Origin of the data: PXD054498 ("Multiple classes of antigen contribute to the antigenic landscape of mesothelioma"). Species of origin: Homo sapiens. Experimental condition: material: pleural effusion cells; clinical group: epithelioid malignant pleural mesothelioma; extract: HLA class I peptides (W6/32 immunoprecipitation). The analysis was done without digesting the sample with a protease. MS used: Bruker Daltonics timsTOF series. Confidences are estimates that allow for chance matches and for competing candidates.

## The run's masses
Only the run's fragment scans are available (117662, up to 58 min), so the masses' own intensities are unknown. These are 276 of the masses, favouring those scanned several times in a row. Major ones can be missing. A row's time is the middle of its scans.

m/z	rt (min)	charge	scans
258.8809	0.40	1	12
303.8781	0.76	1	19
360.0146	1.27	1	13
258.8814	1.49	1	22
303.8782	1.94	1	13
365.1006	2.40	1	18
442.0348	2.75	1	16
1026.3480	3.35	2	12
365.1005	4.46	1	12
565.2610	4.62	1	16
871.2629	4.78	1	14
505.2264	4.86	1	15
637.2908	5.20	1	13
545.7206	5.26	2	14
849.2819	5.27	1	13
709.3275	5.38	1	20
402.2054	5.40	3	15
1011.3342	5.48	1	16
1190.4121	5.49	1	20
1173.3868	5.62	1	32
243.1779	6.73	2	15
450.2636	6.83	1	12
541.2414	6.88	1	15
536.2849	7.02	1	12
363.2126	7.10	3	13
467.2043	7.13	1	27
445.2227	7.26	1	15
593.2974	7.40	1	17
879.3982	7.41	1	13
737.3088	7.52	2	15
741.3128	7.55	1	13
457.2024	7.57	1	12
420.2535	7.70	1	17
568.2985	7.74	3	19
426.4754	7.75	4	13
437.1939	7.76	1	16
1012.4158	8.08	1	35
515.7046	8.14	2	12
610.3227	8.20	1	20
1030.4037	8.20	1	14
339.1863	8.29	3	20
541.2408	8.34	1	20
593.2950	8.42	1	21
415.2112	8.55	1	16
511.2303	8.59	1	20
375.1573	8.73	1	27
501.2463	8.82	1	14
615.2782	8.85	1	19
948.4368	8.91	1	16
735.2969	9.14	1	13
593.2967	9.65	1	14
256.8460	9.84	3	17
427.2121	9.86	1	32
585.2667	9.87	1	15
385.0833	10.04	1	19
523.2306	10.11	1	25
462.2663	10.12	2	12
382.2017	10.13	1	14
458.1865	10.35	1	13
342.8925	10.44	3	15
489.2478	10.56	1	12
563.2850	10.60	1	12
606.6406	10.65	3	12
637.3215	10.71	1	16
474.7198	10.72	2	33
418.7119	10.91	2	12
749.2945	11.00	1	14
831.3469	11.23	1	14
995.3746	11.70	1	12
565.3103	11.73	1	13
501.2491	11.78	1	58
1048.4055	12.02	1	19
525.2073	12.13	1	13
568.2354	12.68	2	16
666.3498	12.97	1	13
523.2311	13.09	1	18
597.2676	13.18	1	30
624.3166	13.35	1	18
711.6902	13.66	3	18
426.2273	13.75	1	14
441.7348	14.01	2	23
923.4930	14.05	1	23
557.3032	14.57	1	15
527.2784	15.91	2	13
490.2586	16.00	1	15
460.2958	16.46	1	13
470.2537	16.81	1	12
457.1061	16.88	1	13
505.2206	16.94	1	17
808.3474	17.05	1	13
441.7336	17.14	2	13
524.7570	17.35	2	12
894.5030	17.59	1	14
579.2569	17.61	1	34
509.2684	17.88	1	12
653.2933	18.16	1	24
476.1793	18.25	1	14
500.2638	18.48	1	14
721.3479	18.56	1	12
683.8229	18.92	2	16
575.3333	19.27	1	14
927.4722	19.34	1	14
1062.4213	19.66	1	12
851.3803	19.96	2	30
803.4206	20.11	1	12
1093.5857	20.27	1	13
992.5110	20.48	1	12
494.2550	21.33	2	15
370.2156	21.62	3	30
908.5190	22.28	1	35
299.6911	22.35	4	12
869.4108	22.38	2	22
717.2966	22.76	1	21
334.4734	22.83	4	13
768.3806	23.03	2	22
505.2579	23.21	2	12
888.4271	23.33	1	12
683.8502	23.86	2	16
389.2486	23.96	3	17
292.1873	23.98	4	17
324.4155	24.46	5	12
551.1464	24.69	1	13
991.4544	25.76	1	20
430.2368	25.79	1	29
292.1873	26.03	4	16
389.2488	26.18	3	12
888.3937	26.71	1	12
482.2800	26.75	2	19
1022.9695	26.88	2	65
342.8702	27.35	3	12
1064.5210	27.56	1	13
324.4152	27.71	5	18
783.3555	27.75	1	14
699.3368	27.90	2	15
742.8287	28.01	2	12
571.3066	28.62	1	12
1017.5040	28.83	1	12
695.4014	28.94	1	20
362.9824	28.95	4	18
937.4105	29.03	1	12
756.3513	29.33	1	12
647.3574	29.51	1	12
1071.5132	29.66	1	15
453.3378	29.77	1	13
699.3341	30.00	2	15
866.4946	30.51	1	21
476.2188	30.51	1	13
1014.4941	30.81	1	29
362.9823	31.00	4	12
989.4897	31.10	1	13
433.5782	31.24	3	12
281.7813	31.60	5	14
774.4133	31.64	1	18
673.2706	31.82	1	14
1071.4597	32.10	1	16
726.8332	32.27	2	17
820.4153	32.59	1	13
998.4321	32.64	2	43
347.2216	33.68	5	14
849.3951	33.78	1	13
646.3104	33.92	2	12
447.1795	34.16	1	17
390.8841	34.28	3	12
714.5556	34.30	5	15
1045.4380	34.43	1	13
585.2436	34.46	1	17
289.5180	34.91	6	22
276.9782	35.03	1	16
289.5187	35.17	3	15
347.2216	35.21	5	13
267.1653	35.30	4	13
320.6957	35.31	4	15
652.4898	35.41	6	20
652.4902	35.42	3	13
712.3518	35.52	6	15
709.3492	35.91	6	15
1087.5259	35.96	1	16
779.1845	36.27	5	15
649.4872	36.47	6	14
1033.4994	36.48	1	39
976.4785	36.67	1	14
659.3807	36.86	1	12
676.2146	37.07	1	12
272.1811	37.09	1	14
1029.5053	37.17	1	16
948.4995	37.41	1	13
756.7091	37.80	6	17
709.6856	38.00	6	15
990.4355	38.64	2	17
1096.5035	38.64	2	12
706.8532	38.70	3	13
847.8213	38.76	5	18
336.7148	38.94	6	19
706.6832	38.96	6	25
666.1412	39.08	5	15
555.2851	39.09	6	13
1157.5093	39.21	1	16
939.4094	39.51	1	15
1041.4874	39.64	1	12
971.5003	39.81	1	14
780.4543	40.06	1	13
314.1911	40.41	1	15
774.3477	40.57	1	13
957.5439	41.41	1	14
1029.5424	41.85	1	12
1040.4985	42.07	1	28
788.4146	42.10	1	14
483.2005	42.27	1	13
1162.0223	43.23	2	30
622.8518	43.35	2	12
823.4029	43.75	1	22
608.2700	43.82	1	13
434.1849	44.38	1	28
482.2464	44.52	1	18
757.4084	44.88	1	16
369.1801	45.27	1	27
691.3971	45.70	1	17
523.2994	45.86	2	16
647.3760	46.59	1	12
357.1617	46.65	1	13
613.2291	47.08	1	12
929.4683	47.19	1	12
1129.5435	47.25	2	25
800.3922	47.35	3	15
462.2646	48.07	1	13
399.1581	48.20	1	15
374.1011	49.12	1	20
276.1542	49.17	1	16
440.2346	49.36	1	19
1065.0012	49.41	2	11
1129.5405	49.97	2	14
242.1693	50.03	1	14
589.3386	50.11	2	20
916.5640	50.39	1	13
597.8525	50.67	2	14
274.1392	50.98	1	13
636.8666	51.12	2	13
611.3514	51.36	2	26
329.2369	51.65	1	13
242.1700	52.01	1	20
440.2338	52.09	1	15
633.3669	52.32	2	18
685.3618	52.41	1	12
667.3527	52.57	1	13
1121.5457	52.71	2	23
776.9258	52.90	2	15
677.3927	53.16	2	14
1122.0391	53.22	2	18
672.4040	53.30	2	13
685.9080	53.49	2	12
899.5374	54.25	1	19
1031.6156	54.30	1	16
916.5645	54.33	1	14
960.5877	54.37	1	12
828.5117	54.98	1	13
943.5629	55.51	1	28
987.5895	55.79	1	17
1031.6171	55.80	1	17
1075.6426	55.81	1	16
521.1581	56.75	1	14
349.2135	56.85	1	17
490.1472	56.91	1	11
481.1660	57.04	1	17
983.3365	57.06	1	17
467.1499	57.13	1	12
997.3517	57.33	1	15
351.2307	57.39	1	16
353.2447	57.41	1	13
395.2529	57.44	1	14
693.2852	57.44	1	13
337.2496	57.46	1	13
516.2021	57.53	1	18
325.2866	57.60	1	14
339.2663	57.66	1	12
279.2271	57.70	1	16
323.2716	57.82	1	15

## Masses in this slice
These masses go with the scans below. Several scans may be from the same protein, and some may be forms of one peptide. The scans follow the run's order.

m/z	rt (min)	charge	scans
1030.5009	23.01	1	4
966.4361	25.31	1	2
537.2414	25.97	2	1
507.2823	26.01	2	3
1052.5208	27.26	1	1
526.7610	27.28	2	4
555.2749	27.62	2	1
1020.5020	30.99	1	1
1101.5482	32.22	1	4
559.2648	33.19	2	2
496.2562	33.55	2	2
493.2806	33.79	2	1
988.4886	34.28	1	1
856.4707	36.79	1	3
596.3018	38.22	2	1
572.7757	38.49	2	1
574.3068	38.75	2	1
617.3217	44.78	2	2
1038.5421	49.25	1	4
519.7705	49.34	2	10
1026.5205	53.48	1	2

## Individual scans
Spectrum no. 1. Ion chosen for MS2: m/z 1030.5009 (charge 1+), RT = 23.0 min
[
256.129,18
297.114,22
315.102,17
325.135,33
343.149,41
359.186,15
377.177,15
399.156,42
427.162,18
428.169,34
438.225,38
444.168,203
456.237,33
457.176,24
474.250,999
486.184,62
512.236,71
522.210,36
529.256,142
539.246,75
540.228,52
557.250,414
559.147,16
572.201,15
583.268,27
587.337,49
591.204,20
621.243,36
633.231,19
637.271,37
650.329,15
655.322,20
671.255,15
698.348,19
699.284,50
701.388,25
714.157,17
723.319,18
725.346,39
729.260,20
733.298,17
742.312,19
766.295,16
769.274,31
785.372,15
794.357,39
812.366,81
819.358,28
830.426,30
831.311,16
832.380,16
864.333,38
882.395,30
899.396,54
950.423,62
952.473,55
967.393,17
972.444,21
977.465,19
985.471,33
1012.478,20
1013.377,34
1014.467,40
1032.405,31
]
Peaks accounted for:
y5 474.250
y6 587.337
y7 701.388
y8 830.426
b4 444.168
b5 557.250
b7 725.346
b8 812.366
b9 899.396
y4-H2O 359.186
y5-H2O 456.237
b5-H2O 539.246
b5-NH3 540.228
b6-NH3 637.271
b8-H2O 794.357
b9-NH3 882.395
a5 529.256
precursor-H2O 1012.478
internal PAS 256.129
Suggested sequence: AEENIPASSL (0.99)
Source protein: Integrator complex subunit 6 (INTS6, Q9UL03)

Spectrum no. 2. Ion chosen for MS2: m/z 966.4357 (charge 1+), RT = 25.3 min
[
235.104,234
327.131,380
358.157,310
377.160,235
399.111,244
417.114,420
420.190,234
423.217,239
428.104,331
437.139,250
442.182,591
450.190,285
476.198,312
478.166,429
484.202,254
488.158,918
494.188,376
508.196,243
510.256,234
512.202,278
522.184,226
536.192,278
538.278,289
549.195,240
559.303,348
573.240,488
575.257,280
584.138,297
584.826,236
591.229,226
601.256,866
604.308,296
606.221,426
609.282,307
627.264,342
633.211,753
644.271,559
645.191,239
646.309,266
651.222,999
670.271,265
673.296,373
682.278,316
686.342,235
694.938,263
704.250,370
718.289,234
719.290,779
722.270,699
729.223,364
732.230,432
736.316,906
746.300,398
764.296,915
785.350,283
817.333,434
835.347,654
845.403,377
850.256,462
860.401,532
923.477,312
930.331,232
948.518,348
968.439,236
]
Peaks accounted for:
b2 235.104
b5 536.192
b6 651.222
b7 722.270
b8 835.347
b6-H2O 633.211
b7-H2O 704.250
b8-H2O 817.333
a5 508.196
Suggested sequence: FSEDGDAIL (0.85)

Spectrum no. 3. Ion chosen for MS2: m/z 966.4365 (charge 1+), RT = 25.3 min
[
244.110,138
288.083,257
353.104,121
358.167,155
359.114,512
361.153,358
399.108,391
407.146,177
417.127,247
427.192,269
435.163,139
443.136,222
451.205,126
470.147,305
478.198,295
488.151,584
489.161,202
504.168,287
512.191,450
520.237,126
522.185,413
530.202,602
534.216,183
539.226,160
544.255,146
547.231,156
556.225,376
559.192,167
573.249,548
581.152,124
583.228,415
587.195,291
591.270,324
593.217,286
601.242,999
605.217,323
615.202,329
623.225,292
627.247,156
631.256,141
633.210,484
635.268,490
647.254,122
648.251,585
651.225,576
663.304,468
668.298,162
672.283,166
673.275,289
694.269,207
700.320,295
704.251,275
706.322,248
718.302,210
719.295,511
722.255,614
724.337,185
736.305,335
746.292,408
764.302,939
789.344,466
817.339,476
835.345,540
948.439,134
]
Peaks accounted for:
y7 724.337
b3 358.167
b5 530.202
b6 601.242
b7 764.302
b8 835.345
y6-H2O 591.270
y7-H2O 706.322
b5-H2O 512.191
b6-H2O 583.228
b7-H2O 746.292
b8-H2O 817.339
a6 573.249
a7 736.305
precursor-H2O 948.439
internal DGD 288.083
internal DGDA 359.114
internal EDGD 417.127
Suggested sequence: IEDGDAYAL (0.99)
Source protein: LIM domain kinase 2 (LIMK2, P53671)

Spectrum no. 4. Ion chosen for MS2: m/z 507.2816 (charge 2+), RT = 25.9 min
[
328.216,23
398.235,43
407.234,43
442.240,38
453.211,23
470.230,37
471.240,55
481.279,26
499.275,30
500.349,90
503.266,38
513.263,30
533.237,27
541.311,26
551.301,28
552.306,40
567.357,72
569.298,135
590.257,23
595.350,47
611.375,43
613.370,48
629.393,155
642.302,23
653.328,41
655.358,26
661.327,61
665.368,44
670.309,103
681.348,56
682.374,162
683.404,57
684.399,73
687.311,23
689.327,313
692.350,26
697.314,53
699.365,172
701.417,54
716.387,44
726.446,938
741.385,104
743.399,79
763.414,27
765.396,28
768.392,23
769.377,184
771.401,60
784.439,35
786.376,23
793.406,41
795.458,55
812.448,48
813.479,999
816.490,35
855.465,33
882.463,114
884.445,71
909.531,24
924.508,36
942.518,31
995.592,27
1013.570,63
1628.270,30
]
Peaks accounted for:
y4 500.349
y5 629.393
y6 726.446
y7 813.479
y8 942.518
b6 670.309
b7 769.377
b8 882.463
y7-H2O 795.458
y7-H2O^2+ 398.235
y8-H2O 924.508
a7 741.385
internal SPER 470.230
internal PERVL 595.350
Suggested sequence: AESPERVLL (0.99)
Source protein: Protein THEMIS2 (THEMIS2, Q5TEJ8)

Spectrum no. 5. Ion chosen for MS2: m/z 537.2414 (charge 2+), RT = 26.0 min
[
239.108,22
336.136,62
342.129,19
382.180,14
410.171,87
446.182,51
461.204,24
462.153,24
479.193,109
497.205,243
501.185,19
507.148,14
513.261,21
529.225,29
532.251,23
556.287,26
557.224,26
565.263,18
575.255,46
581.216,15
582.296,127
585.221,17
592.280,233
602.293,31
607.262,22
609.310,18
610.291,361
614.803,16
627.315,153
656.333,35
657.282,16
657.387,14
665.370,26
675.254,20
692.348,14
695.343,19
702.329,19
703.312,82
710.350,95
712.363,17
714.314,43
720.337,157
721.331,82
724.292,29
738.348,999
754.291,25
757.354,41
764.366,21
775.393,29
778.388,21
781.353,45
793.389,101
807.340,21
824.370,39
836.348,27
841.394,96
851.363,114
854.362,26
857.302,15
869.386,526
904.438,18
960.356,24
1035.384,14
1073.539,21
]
Peaks accounted for:
y2 336.136
y6 721.331
b2 239.108
b4 410.171
b5 497.205
b6 610.291
b7 738.348
b8 869.386
y3-H2O 446.182
y6-H2O 703.312
b5-H2O 479.193
b6-H2O 592.280
b7-H2O 720.337
b8-H2O 851.363
a4 382.180
a6 582.296
a7 710.350
a8 841.394
Suggested sequence: HTNGSIQMW (0.99)
Source protein: BTB/POZ domain-containing protein KCTD3 (KCTD3, Q9Y597)

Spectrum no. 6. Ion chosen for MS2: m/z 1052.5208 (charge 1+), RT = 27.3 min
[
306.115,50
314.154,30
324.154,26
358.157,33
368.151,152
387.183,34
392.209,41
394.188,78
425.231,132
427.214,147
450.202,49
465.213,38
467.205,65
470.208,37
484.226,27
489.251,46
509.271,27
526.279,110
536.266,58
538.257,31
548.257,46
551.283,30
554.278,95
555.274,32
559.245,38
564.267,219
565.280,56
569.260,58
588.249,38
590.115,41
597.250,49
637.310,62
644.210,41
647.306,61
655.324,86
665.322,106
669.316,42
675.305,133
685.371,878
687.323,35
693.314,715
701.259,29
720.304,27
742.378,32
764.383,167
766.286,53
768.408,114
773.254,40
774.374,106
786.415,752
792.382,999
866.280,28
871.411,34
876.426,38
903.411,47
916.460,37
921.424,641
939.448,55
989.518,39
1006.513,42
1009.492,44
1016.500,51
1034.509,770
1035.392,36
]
Peaks accounted for:
y4 489.251
y6 685.371
y7 786.415
b3 368.151
b5 564.267
b6 693.314
b7 792.382
b8 921.424
y7-H2O 768.408
b6-H2O 675.305
b7-H2O 774.374
b8-H2O 903.411
a6 665.322
a7 764.383
precursor-H2O 1034.509
internal EVE 358.157
internal PVEV 425.231
internal ETPV 427.214
internal PVEVE 554.278
internal PVEVE isotope 555.274
b5 isotope 565.280
Suggested sequence: HETPVEVEL (0.99)
Source protein: Ribosome quality control complex subunit NEMF (NEMF, O60524)

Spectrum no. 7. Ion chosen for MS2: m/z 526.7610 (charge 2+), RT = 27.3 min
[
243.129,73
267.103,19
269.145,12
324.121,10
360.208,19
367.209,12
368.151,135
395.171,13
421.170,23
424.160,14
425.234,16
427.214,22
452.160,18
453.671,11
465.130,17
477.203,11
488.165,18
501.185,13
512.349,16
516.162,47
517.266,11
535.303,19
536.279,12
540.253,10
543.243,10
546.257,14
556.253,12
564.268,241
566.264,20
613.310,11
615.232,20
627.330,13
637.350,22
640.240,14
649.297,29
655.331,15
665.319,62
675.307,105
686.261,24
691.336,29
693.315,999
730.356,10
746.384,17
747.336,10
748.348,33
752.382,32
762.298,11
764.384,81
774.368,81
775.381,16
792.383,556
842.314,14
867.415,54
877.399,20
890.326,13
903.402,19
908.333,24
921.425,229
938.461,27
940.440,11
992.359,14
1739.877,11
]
Same neutral mass as scan 6, in a different charge state and at about the same time. Recurring here: that scan's b3, b5, b6, b7 and b8.
Peaks accounted for:
y3 360.208
b2 267.103
b3 368.151
b5 564.268
b6 693.315
b7 792.383
b8 921.425
y2-H2O 243.129
b5-H2O 546.257
b6-H2O 675.307
b7-H2O 774.368
b8-H2O 903.402
a5 536.279
a6 665.319
a7 764.384
internal PVEV 425.234
internal ETPV 427.214
b7-H2O isotope 775.381
Suggested sequence: HETPVEVEL (0.99)
Source protein: Ribosome quality control complex subunit NEMF (NEMF, O60524)

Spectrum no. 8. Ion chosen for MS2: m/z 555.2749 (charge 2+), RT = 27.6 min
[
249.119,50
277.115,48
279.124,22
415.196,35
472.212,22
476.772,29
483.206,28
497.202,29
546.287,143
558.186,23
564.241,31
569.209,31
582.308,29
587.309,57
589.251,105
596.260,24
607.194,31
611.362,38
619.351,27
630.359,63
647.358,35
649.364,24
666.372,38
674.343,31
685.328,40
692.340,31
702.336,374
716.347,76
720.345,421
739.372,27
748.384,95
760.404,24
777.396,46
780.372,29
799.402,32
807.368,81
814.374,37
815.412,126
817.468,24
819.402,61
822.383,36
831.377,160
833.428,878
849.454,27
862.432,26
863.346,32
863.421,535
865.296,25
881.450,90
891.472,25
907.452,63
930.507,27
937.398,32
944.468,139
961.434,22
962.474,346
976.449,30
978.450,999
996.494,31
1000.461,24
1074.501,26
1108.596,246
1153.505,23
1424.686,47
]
Peaks accounted for:
y5 564.241
y6 720.345
y7 833.428
y8 962.474
b2 277.115
b4 546.287
b5 647.358
b6 748.384
b7 863.421
b8 978.450
y6-H2O 702.336
y7-H2O 815.412
y8-H2O 944.468
b8-NH3 961.434
a2 249.119
a5 619.351
Suggested sequence: FEIRTTDDL (0.99)
Source protein: Glia maturation factor gamma (GMFG, O60234)

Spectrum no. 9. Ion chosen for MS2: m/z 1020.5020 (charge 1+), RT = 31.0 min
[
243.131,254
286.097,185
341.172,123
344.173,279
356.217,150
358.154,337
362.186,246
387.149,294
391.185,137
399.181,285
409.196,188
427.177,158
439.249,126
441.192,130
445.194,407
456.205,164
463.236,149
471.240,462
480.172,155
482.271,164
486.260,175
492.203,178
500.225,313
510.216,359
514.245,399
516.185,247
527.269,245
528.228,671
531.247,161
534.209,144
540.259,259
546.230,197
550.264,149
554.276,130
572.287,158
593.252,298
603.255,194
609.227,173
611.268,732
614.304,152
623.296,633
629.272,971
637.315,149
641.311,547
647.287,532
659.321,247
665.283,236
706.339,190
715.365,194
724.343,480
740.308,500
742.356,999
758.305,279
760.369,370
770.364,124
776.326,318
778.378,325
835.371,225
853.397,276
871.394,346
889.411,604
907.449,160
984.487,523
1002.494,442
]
Peaks accounted for:
y3 362.186
y4 463.236
y5 550.264
y6 665.283
y7 778.378
b2 243.131
b3 356.217
b4 471.240
b6 659.321
b7 760.369
b8 889.411
y3-H2O 344.173
y6-H2O 647.287
b5-H2O 540.259
b6-H2O 641.311
b7-H2O 742.356
b8-H2O 871.394
precursor-H2O 1002.494
internal EID 358.154
internal EIDS 445.194
Suggested sequence: IEIDSTTEL (0.99)
Source protein: NudC domain-containing protein 3 (NUDCD3, Q8IVD9)

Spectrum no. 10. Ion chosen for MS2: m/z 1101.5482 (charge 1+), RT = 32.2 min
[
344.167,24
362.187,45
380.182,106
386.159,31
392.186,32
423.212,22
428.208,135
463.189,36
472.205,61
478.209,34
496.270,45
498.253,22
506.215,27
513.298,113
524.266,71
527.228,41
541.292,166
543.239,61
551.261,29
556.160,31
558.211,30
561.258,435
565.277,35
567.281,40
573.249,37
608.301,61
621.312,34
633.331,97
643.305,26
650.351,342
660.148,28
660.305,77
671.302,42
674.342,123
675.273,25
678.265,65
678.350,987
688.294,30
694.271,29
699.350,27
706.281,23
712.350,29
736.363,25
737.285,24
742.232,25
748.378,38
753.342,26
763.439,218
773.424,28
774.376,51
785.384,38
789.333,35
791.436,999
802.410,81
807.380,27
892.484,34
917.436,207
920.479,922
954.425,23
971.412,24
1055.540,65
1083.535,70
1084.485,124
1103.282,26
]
Peaks accounted for:
y4 561.258
y5 674.342
y6 802.410
y7 917.436
b4 428.208
b5 541.292
b6 678.350
b7 791.436
b8 920.479
y4-H2O 543.239
y6-NH3 785.384
b5-NH3 524.266
b7-H2O 773.424
a5 513.298
a6 650.351
a7 763.439
a8 892.484
precursor-H2O 1083.535
Suggested sequence: AIDQLHLEY (0.99)
Source protein: Alpha-actinin-4 (ACTN4, O43707)

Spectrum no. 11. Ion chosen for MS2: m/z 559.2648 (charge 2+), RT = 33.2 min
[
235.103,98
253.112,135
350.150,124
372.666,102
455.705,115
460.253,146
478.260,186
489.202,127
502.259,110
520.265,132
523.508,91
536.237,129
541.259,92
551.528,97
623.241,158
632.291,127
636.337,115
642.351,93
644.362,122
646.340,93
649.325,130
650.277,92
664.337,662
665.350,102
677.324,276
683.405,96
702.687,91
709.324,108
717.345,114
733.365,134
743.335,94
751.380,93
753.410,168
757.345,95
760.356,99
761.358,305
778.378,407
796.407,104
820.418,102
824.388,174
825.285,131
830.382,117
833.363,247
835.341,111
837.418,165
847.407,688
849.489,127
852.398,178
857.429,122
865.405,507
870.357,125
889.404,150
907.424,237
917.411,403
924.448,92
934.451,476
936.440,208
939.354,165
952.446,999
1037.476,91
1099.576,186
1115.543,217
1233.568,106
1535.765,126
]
Peaks accounted for:
y2 253.112
b4 478.260
b5 664.337
b6 778.378
b7 865.405
b8 952.446
y2-H2O 235.103
y5-NH3 623.241
y7-H2O 870.357
b4-H2O 460.253
b6-H2O 760.356
b6-NH3 761.358
b7-H2O 847.407
a5 636.337
a7 837.418
a8 924.448
internal TWNS 489.202
internal TFTW 536.237
b5 isotope 665.350
Suggested sequence: KTFTWNSSF (0.99)
Source protein: Zinc finger protein 684 (ZNF684, Q5T5D7)

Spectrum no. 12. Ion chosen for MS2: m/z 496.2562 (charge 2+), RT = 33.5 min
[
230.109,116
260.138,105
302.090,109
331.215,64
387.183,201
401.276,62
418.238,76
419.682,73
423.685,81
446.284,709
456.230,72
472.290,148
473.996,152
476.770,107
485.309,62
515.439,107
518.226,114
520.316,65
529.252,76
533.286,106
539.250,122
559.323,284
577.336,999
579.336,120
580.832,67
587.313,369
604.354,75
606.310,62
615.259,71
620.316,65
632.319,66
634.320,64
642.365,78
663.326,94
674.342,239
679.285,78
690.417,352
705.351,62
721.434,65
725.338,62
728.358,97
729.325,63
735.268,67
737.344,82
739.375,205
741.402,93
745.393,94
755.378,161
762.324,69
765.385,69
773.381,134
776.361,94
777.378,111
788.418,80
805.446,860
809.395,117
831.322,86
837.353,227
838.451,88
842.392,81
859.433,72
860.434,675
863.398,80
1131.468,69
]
Peaks accounted for:
y4 446.284
y5 577.336
y6 690.417
y7 805.446
b3 302.090
b6 674.342
b7 773.381
b7^2+ 387.183
b8 860.434
y5-H2O 559.323
y7-NH3 788.418
b7-H2O 755.378
b8-H2O 842.392
a7 745.393
internal MK 260.138
internal IMKV 472.290
Suggested sequence: GEDIMKVSL (0.99)
Source protein: Zinc finger protein 112 (ZNF112, Q9UJU3)

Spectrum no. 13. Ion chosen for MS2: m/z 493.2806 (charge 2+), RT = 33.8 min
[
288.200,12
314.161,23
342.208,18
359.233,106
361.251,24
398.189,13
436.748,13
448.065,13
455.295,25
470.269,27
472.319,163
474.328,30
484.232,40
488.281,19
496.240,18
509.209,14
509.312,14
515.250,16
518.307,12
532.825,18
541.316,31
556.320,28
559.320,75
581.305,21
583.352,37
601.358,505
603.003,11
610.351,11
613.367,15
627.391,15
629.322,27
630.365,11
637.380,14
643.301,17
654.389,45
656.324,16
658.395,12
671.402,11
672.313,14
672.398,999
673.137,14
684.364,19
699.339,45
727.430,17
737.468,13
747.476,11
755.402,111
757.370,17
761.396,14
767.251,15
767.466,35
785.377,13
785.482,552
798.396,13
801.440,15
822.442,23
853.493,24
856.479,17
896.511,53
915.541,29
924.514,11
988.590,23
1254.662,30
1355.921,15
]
Peaks accounted for:
y2 288.200
y3 359.233
y4 472.319
y5 601.358
y6 672.398
y7 785.482
b3 314.161
y3-NH3 342.208
y4-NH3 455.295
y5-H2O 583.352
y6-H2O 654.389
y7-H2O 767.466
y8-H2O 896.511
b5-H2O 496.240
internal EIAR 470.269
Suggested sequence: AEIAEIARL (0.98)
Source protein: Centrosomal protein of 170 kDa protein B (CEP170B, Q9Y4F5)

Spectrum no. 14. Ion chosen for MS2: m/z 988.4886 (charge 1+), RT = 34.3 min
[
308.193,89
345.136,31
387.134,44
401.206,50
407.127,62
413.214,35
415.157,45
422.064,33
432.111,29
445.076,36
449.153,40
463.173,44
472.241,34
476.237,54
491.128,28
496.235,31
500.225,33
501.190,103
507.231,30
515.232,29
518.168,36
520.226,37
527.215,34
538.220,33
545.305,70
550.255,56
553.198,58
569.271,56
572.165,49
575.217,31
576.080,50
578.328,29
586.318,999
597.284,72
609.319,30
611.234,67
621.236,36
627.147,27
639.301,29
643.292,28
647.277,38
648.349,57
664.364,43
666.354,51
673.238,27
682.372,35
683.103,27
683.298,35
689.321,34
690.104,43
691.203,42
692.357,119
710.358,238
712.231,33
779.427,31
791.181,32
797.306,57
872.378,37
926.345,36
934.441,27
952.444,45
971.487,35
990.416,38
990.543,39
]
Peaks accounted for:
y5 586.318
b5 500.225
b6 597.284
b7 710.358
b7-H2O 692.357
a5 472.241
a7 682.372
precursor-NH3 971.487
internal PPL 308.193
Suggested sequence: SVDTPPLPY (0.98)
Source protein: Mothers against decapentaplegic homolog 9 (SMAD9, O15198)

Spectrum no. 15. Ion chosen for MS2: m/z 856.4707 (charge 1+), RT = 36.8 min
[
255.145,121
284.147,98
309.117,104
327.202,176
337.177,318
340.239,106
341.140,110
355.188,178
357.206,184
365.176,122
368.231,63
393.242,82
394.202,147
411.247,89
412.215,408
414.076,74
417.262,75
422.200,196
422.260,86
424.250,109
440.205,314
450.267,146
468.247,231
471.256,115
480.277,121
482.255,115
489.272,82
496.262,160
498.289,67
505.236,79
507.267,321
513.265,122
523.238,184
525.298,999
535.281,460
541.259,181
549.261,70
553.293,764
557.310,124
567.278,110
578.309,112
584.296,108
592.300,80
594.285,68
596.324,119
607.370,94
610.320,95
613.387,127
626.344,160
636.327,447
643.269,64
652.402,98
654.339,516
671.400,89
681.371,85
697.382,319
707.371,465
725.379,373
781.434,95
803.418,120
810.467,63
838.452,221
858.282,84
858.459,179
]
Peaks accounted for:
y4 417.262
y6 613.387
b4 341.140
b5 440.205
b6 553.293
b7 654.339
b8 725.379
y7-H2O 652.402
y8-H2O 781.434
b5-H2O 422.200
b6-H2O 535.281
b7-H2O 636.327
b8-H2O 707.371
a5 412.215
a6 525.298
a7 626.344
a8 697.382
precursor-H2O 838.452
Suggested sequence: GEGPVITAL (0.95)
Source protein: Lon protease homolog, mitochondrial (LONP1, P36776)

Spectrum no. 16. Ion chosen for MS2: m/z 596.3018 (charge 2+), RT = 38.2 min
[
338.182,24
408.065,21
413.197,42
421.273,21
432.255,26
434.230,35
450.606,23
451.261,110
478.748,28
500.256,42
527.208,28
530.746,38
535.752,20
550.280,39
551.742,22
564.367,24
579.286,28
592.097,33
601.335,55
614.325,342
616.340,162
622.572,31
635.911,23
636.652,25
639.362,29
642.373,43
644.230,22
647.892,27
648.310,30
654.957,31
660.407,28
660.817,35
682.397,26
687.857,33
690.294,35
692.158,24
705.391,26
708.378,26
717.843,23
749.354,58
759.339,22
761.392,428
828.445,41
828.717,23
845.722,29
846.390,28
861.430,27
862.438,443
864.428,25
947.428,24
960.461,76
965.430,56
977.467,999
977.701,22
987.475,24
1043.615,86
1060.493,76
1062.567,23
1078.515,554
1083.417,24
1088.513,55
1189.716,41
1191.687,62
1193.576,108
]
Peaks accounted for:
y3 451.261
y4 614.325
y5 761.392
y6 862.438
y7 977.467
y8 1078.515
b8 1060.493
b8^2+ 530.746
y3-NH3 434.230
b4-H2O 413.197
internal DTFY 527.208
Suggested sequence: LTDTFYYRL (0.99)
Source protein: Protein THEMIS2 (THEMIS2, Q5TEJ8)

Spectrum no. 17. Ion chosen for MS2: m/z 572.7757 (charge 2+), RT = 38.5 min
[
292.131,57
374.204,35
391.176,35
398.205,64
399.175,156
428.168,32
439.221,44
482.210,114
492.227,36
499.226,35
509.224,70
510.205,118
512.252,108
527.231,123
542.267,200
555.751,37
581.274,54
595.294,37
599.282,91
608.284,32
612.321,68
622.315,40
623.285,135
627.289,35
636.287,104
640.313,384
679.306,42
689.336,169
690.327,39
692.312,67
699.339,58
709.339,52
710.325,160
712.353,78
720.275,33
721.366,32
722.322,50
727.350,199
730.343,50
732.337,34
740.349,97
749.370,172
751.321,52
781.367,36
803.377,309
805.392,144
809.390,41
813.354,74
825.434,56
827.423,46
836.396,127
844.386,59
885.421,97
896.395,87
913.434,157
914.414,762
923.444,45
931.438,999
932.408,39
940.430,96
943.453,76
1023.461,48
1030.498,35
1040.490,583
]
Peaks accounted for:
y2 292.131
y4 542.267
y5 689.336
y6 803.377
y7 931.438
y8 1030.498
b6 740.349
y7-H2O 913.434
y7-NH3 914.414
b6-H2O 722.322
b7-NH3 836.396
b8-NH3 923.444
a6 712.353
internal NFH 399.175
internal NFHI 512.252
internal QNFH 527.231
Suggested sequence: NVQNFHISW (0.99)
Source protein: Alpha-actinin-4 (ACTN4, O43707)

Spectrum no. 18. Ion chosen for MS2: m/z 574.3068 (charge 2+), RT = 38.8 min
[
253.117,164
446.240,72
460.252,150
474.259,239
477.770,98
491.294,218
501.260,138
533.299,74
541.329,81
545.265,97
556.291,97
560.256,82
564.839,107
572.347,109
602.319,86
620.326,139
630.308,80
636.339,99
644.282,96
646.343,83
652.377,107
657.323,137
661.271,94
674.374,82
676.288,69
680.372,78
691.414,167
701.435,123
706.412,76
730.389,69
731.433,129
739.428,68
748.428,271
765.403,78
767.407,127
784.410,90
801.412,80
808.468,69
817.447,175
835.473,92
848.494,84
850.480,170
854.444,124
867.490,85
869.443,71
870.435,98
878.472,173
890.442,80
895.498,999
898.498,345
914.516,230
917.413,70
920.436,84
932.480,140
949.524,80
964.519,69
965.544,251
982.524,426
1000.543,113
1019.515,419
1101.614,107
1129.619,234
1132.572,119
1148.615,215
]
Peaks accounted for:
y2 253.117
y6 657.323
y8 932.480
y9 1019.515
b4 491.294
b6 691.414
b7 748.428
b8 895.498
b9 982.524
y7-H2O 767.407
y9-H2O^2+ 501.260
b6-NH3 674.374
b8-NH3 878.472
b9-H2O 964.519
Suggested sequence: KSFKLSGFSF (0.99)
Source protein: Myristoylated alanine-rich C-kinase substrate (MARCKS, P29966)

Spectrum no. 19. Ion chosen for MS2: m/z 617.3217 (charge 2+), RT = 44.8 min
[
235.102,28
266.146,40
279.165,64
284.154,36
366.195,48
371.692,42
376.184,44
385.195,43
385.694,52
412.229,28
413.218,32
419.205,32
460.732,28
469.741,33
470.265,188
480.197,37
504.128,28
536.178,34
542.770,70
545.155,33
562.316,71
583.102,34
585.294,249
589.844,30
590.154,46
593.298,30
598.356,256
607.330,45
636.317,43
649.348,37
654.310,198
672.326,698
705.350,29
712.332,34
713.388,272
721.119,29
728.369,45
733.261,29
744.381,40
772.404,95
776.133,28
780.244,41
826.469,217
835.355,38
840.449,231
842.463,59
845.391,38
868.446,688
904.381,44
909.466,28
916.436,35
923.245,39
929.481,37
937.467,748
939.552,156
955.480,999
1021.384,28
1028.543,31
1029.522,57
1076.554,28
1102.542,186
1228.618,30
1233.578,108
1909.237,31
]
Peaks accounted for:
y2 279.165
y3 366.195
y5 562.316
y6 649.348
b4 470.265
b5 585.294
b6 672.326
b7^2+ 385.195
b8 868.446
b9 955.480
b10 1102.542
b6-H2O 654.310
b7-H2O^2+ 376.184
b9-H2O 937.467
b10-H2O^2+ 542.770
a8 840.449
internal SF 235.102
internal SPV-H2O 266.146
internal SPV 284.154
Suggested sequence: REAIDSPVSFL (0.99)
Source protein: Regulator of nonsense transcripts 1 (UPF1, Q92900)

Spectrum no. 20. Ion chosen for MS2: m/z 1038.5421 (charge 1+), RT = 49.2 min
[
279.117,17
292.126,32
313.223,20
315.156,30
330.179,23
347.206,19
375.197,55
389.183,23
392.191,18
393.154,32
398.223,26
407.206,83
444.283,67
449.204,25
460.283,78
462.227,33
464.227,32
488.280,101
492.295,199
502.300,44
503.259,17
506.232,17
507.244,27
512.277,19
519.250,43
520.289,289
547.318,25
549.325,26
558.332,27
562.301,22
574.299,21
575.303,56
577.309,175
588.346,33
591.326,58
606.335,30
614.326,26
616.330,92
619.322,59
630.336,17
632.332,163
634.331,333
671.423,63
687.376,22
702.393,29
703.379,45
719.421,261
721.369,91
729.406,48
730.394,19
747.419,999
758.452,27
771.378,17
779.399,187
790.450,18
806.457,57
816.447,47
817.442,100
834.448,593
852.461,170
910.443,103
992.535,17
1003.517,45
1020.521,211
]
Peaks accounted for:
y2 292.126
y4 462.227
y5 519.250
y6 632.332
y7 779.399
y8 910.443
b3 407.206
b4 520.289
b5 577.309
b6 634.331
b7 747.419
b8 834.448
y6-H2O 614.326
b4-NH3 503.259
b7-H2O 729.406
b7-NH3 730.394
a4 492.295
a6 606.335
a7 719.421
a8 806.457
precursor-H2O 1020.521
internal MF 279.117
internal FIGG 375.197
internal MFI 392.191
Suggested sequence: KMFIGGLSW (0.99)
Source protein: Heterogeneous nuclear ribonucleoprotein D-like (HNRNPDL, O14979) (or a close relative)

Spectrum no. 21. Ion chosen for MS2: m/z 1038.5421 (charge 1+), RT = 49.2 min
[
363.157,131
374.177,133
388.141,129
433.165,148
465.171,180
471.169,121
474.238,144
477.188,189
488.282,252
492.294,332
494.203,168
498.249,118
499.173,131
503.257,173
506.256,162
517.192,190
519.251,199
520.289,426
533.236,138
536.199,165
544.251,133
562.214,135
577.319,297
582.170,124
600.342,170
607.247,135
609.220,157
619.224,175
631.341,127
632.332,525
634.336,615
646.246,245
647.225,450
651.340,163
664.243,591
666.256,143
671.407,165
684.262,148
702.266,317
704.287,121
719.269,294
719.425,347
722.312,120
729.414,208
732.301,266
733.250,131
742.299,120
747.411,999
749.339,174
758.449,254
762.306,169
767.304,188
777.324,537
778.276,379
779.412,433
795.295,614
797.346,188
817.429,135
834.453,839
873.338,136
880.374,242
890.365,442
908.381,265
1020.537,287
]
The same precursor as scan 20 and at about the same time. Shared peaks include scan 20's b4, b5, b6, b7, b8, y5, y6 and y7.
Peaks accounted for:
y5 519.251
y6 632.332
y7 779.412
b4 520.289
b5 577.319
b6 634.336
b7 747.411
b8 834.453
b4-NH3 503.257
b7-H2O 729.414
b8-NH3 817.429
a4 492.294
a7 719.425
precursor-H2O 1020.537
Suggested sequence: KMFIGGLSW (0.99)
Source protein: Heterogeneous nuclear ribonucleoprotein D-like (HNRNPDL, O14979) (or a close relative)

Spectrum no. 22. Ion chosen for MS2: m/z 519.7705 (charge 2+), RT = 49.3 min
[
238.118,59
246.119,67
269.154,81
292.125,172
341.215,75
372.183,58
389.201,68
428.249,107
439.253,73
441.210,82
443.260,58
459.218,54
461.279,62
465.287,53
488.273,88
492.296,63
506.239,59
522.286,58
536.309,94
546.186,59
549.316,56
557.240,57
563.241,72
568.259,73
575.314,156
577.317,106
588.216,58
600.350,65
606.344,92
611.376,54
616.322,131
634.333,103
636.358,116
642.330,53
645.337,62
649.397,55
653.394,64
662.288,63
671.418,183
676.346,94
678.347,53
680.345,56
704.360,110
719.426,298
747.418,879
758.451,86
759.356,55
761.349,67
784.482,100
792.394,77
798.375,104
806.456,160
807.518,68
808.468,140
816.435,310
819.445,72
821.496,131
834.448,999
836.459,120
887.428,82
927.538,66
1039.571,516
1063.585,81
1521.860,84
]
The same neutral mass as scan 20, at another charge and at about the same time. Recurring here: that scan's b5, b6, b7, b8 and y2.
Peaks accounted for:
y2 292.125
b5 577.317
b6 634.333
b7 747.418
b8 834.448
b3-H2O 389.201
b6-H2O 616.322
b8-H2O 816.435
a5 549.316
a6 606.344
a7 719.426
a8 806.456
internal IGGL 341.215
Suggested sequence: KMFIGGLSW (0.98)
Source protein: Heterogeneous nuclear ribonucleoprotein D-like (HNRNPDL, O14979) (or a close relative)

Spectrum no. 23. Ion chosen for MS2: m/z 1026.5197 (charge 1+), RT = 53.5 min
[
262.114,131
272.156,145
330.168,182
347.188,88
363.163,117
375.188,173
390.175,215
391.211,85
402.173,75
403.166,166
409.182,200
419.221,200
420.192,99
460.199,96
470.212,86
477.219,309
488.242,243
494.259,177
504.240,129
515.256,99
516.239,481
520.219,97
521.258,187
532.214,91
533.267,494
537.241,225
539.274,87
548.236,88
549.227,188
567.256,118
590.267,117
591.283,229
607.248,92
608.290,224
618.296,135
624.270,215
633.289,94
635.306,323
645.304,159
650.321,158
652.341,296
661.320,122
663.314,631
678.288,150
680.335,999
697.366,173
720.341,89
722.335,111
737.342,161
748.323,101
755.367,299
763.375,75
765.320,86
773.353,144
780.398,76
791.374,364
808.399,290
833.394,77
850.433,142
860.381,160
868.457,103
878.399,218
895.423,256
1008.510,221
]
Peaks accounted for:
y3 347.188
y4 494.259
y5 608.290
y6 755.367
y7 868.457
b3 272.156
b4 419.221
b5 533.267
b6 680.335
b7 808.399
b8 895.423
y4-NH3 477.219
y5-NH3 591.283
y6-H2O 737.342
y7-H2O 850.433
b5-H2O 515.256
b5-NH3 516.239
b6-NH3 663.314
b7-NH3 791.374
b8-NH3 878.399
a6 652.341
a7 780.398
precursor-H2O 1008.510
internal FN 262.114
internal FQS 363.163
internal NFQ 390.175
internal FNF 409.182
internal FNFQ 537.241
Suggested sequence: SAIFNFQSL (0.99)
Source protein: Protein kish-A (TMEM167A, Q8TBQ9)

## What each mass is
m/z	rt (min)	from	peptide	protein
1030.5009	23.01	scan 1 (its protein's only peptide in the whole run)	AEENIPASSL	INTS6 (rests on one peptide)
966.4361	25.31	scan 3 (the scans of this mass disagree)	IEDGDAYAL	LIMK2
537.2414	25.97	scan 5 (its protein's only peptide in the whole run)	HTNGSIQMW	KCTD3 (rests on one peptide)
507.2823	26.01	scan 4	AESPERVLL	THEMIS2
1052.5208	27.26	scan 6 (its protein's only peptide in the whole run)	HETPVEVEL	NEMF (rests on one peptide)
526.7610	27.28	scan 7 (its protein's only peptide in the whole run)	HETPVEVEL	NEMF (rests on one peptide)
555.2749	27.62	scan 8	FEIRTTDDL	GMFG
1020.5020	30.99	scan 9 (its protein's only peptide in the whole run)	IEIDSTTEL	NUDCD3 (rests on one peptide)
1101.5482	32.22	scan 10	AIDQLHLEY	ACTN4
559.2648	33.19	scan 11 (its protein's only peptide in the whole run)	KTFTWNSSF	ZNF684 (rests on one peptide)
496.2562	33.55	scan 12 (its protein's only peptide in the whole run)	GEDIMKVSL	ZNF112 (rests on one peptide)
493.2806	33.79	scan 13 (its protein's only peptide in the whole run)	AEIAEIARL	CEP170B (rests on one peptide)
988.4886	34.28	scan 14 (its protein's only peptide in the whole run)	SVDTPPLPY	SMAD9 (rests on one peptide)
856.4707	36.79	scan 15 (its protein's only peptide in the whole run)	GEGPVITAL	LONP1 (rests on one peptide)
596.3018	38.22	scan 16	LTDTFYYRL	THEMIS2
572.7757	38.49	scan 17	NVQNFHISW	ACTN4
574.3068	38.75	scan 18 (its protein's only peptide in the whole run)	KSFKLSGFSF	MARCKS (rests on one peptide)
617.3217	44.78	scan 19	REAIDSPVSFL	UPF1
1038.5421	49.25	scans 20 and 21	KMFIGGLSW	HNRNPDL (or a close relative)
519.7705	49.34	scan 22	KMFIGGLSW	HNRNPDL (or a close relative)
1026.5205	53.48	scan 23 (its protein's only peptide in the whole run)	SAIFNFQSL	TMEM167A (rests on one peptide)

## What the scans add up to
- Scans 4 and 16: 2 peptides of Protein THEMIS2 (THEMIS2, Q5TEJ8). These scans cover residues 414-422 and 531-539 of its 643 residues.
- Scans 10 and 17: 2 peptides of Alpha-actinin-4 (ACTN4, O43707). These scans cover residues 184-192 and 525-533 of its 911 residues.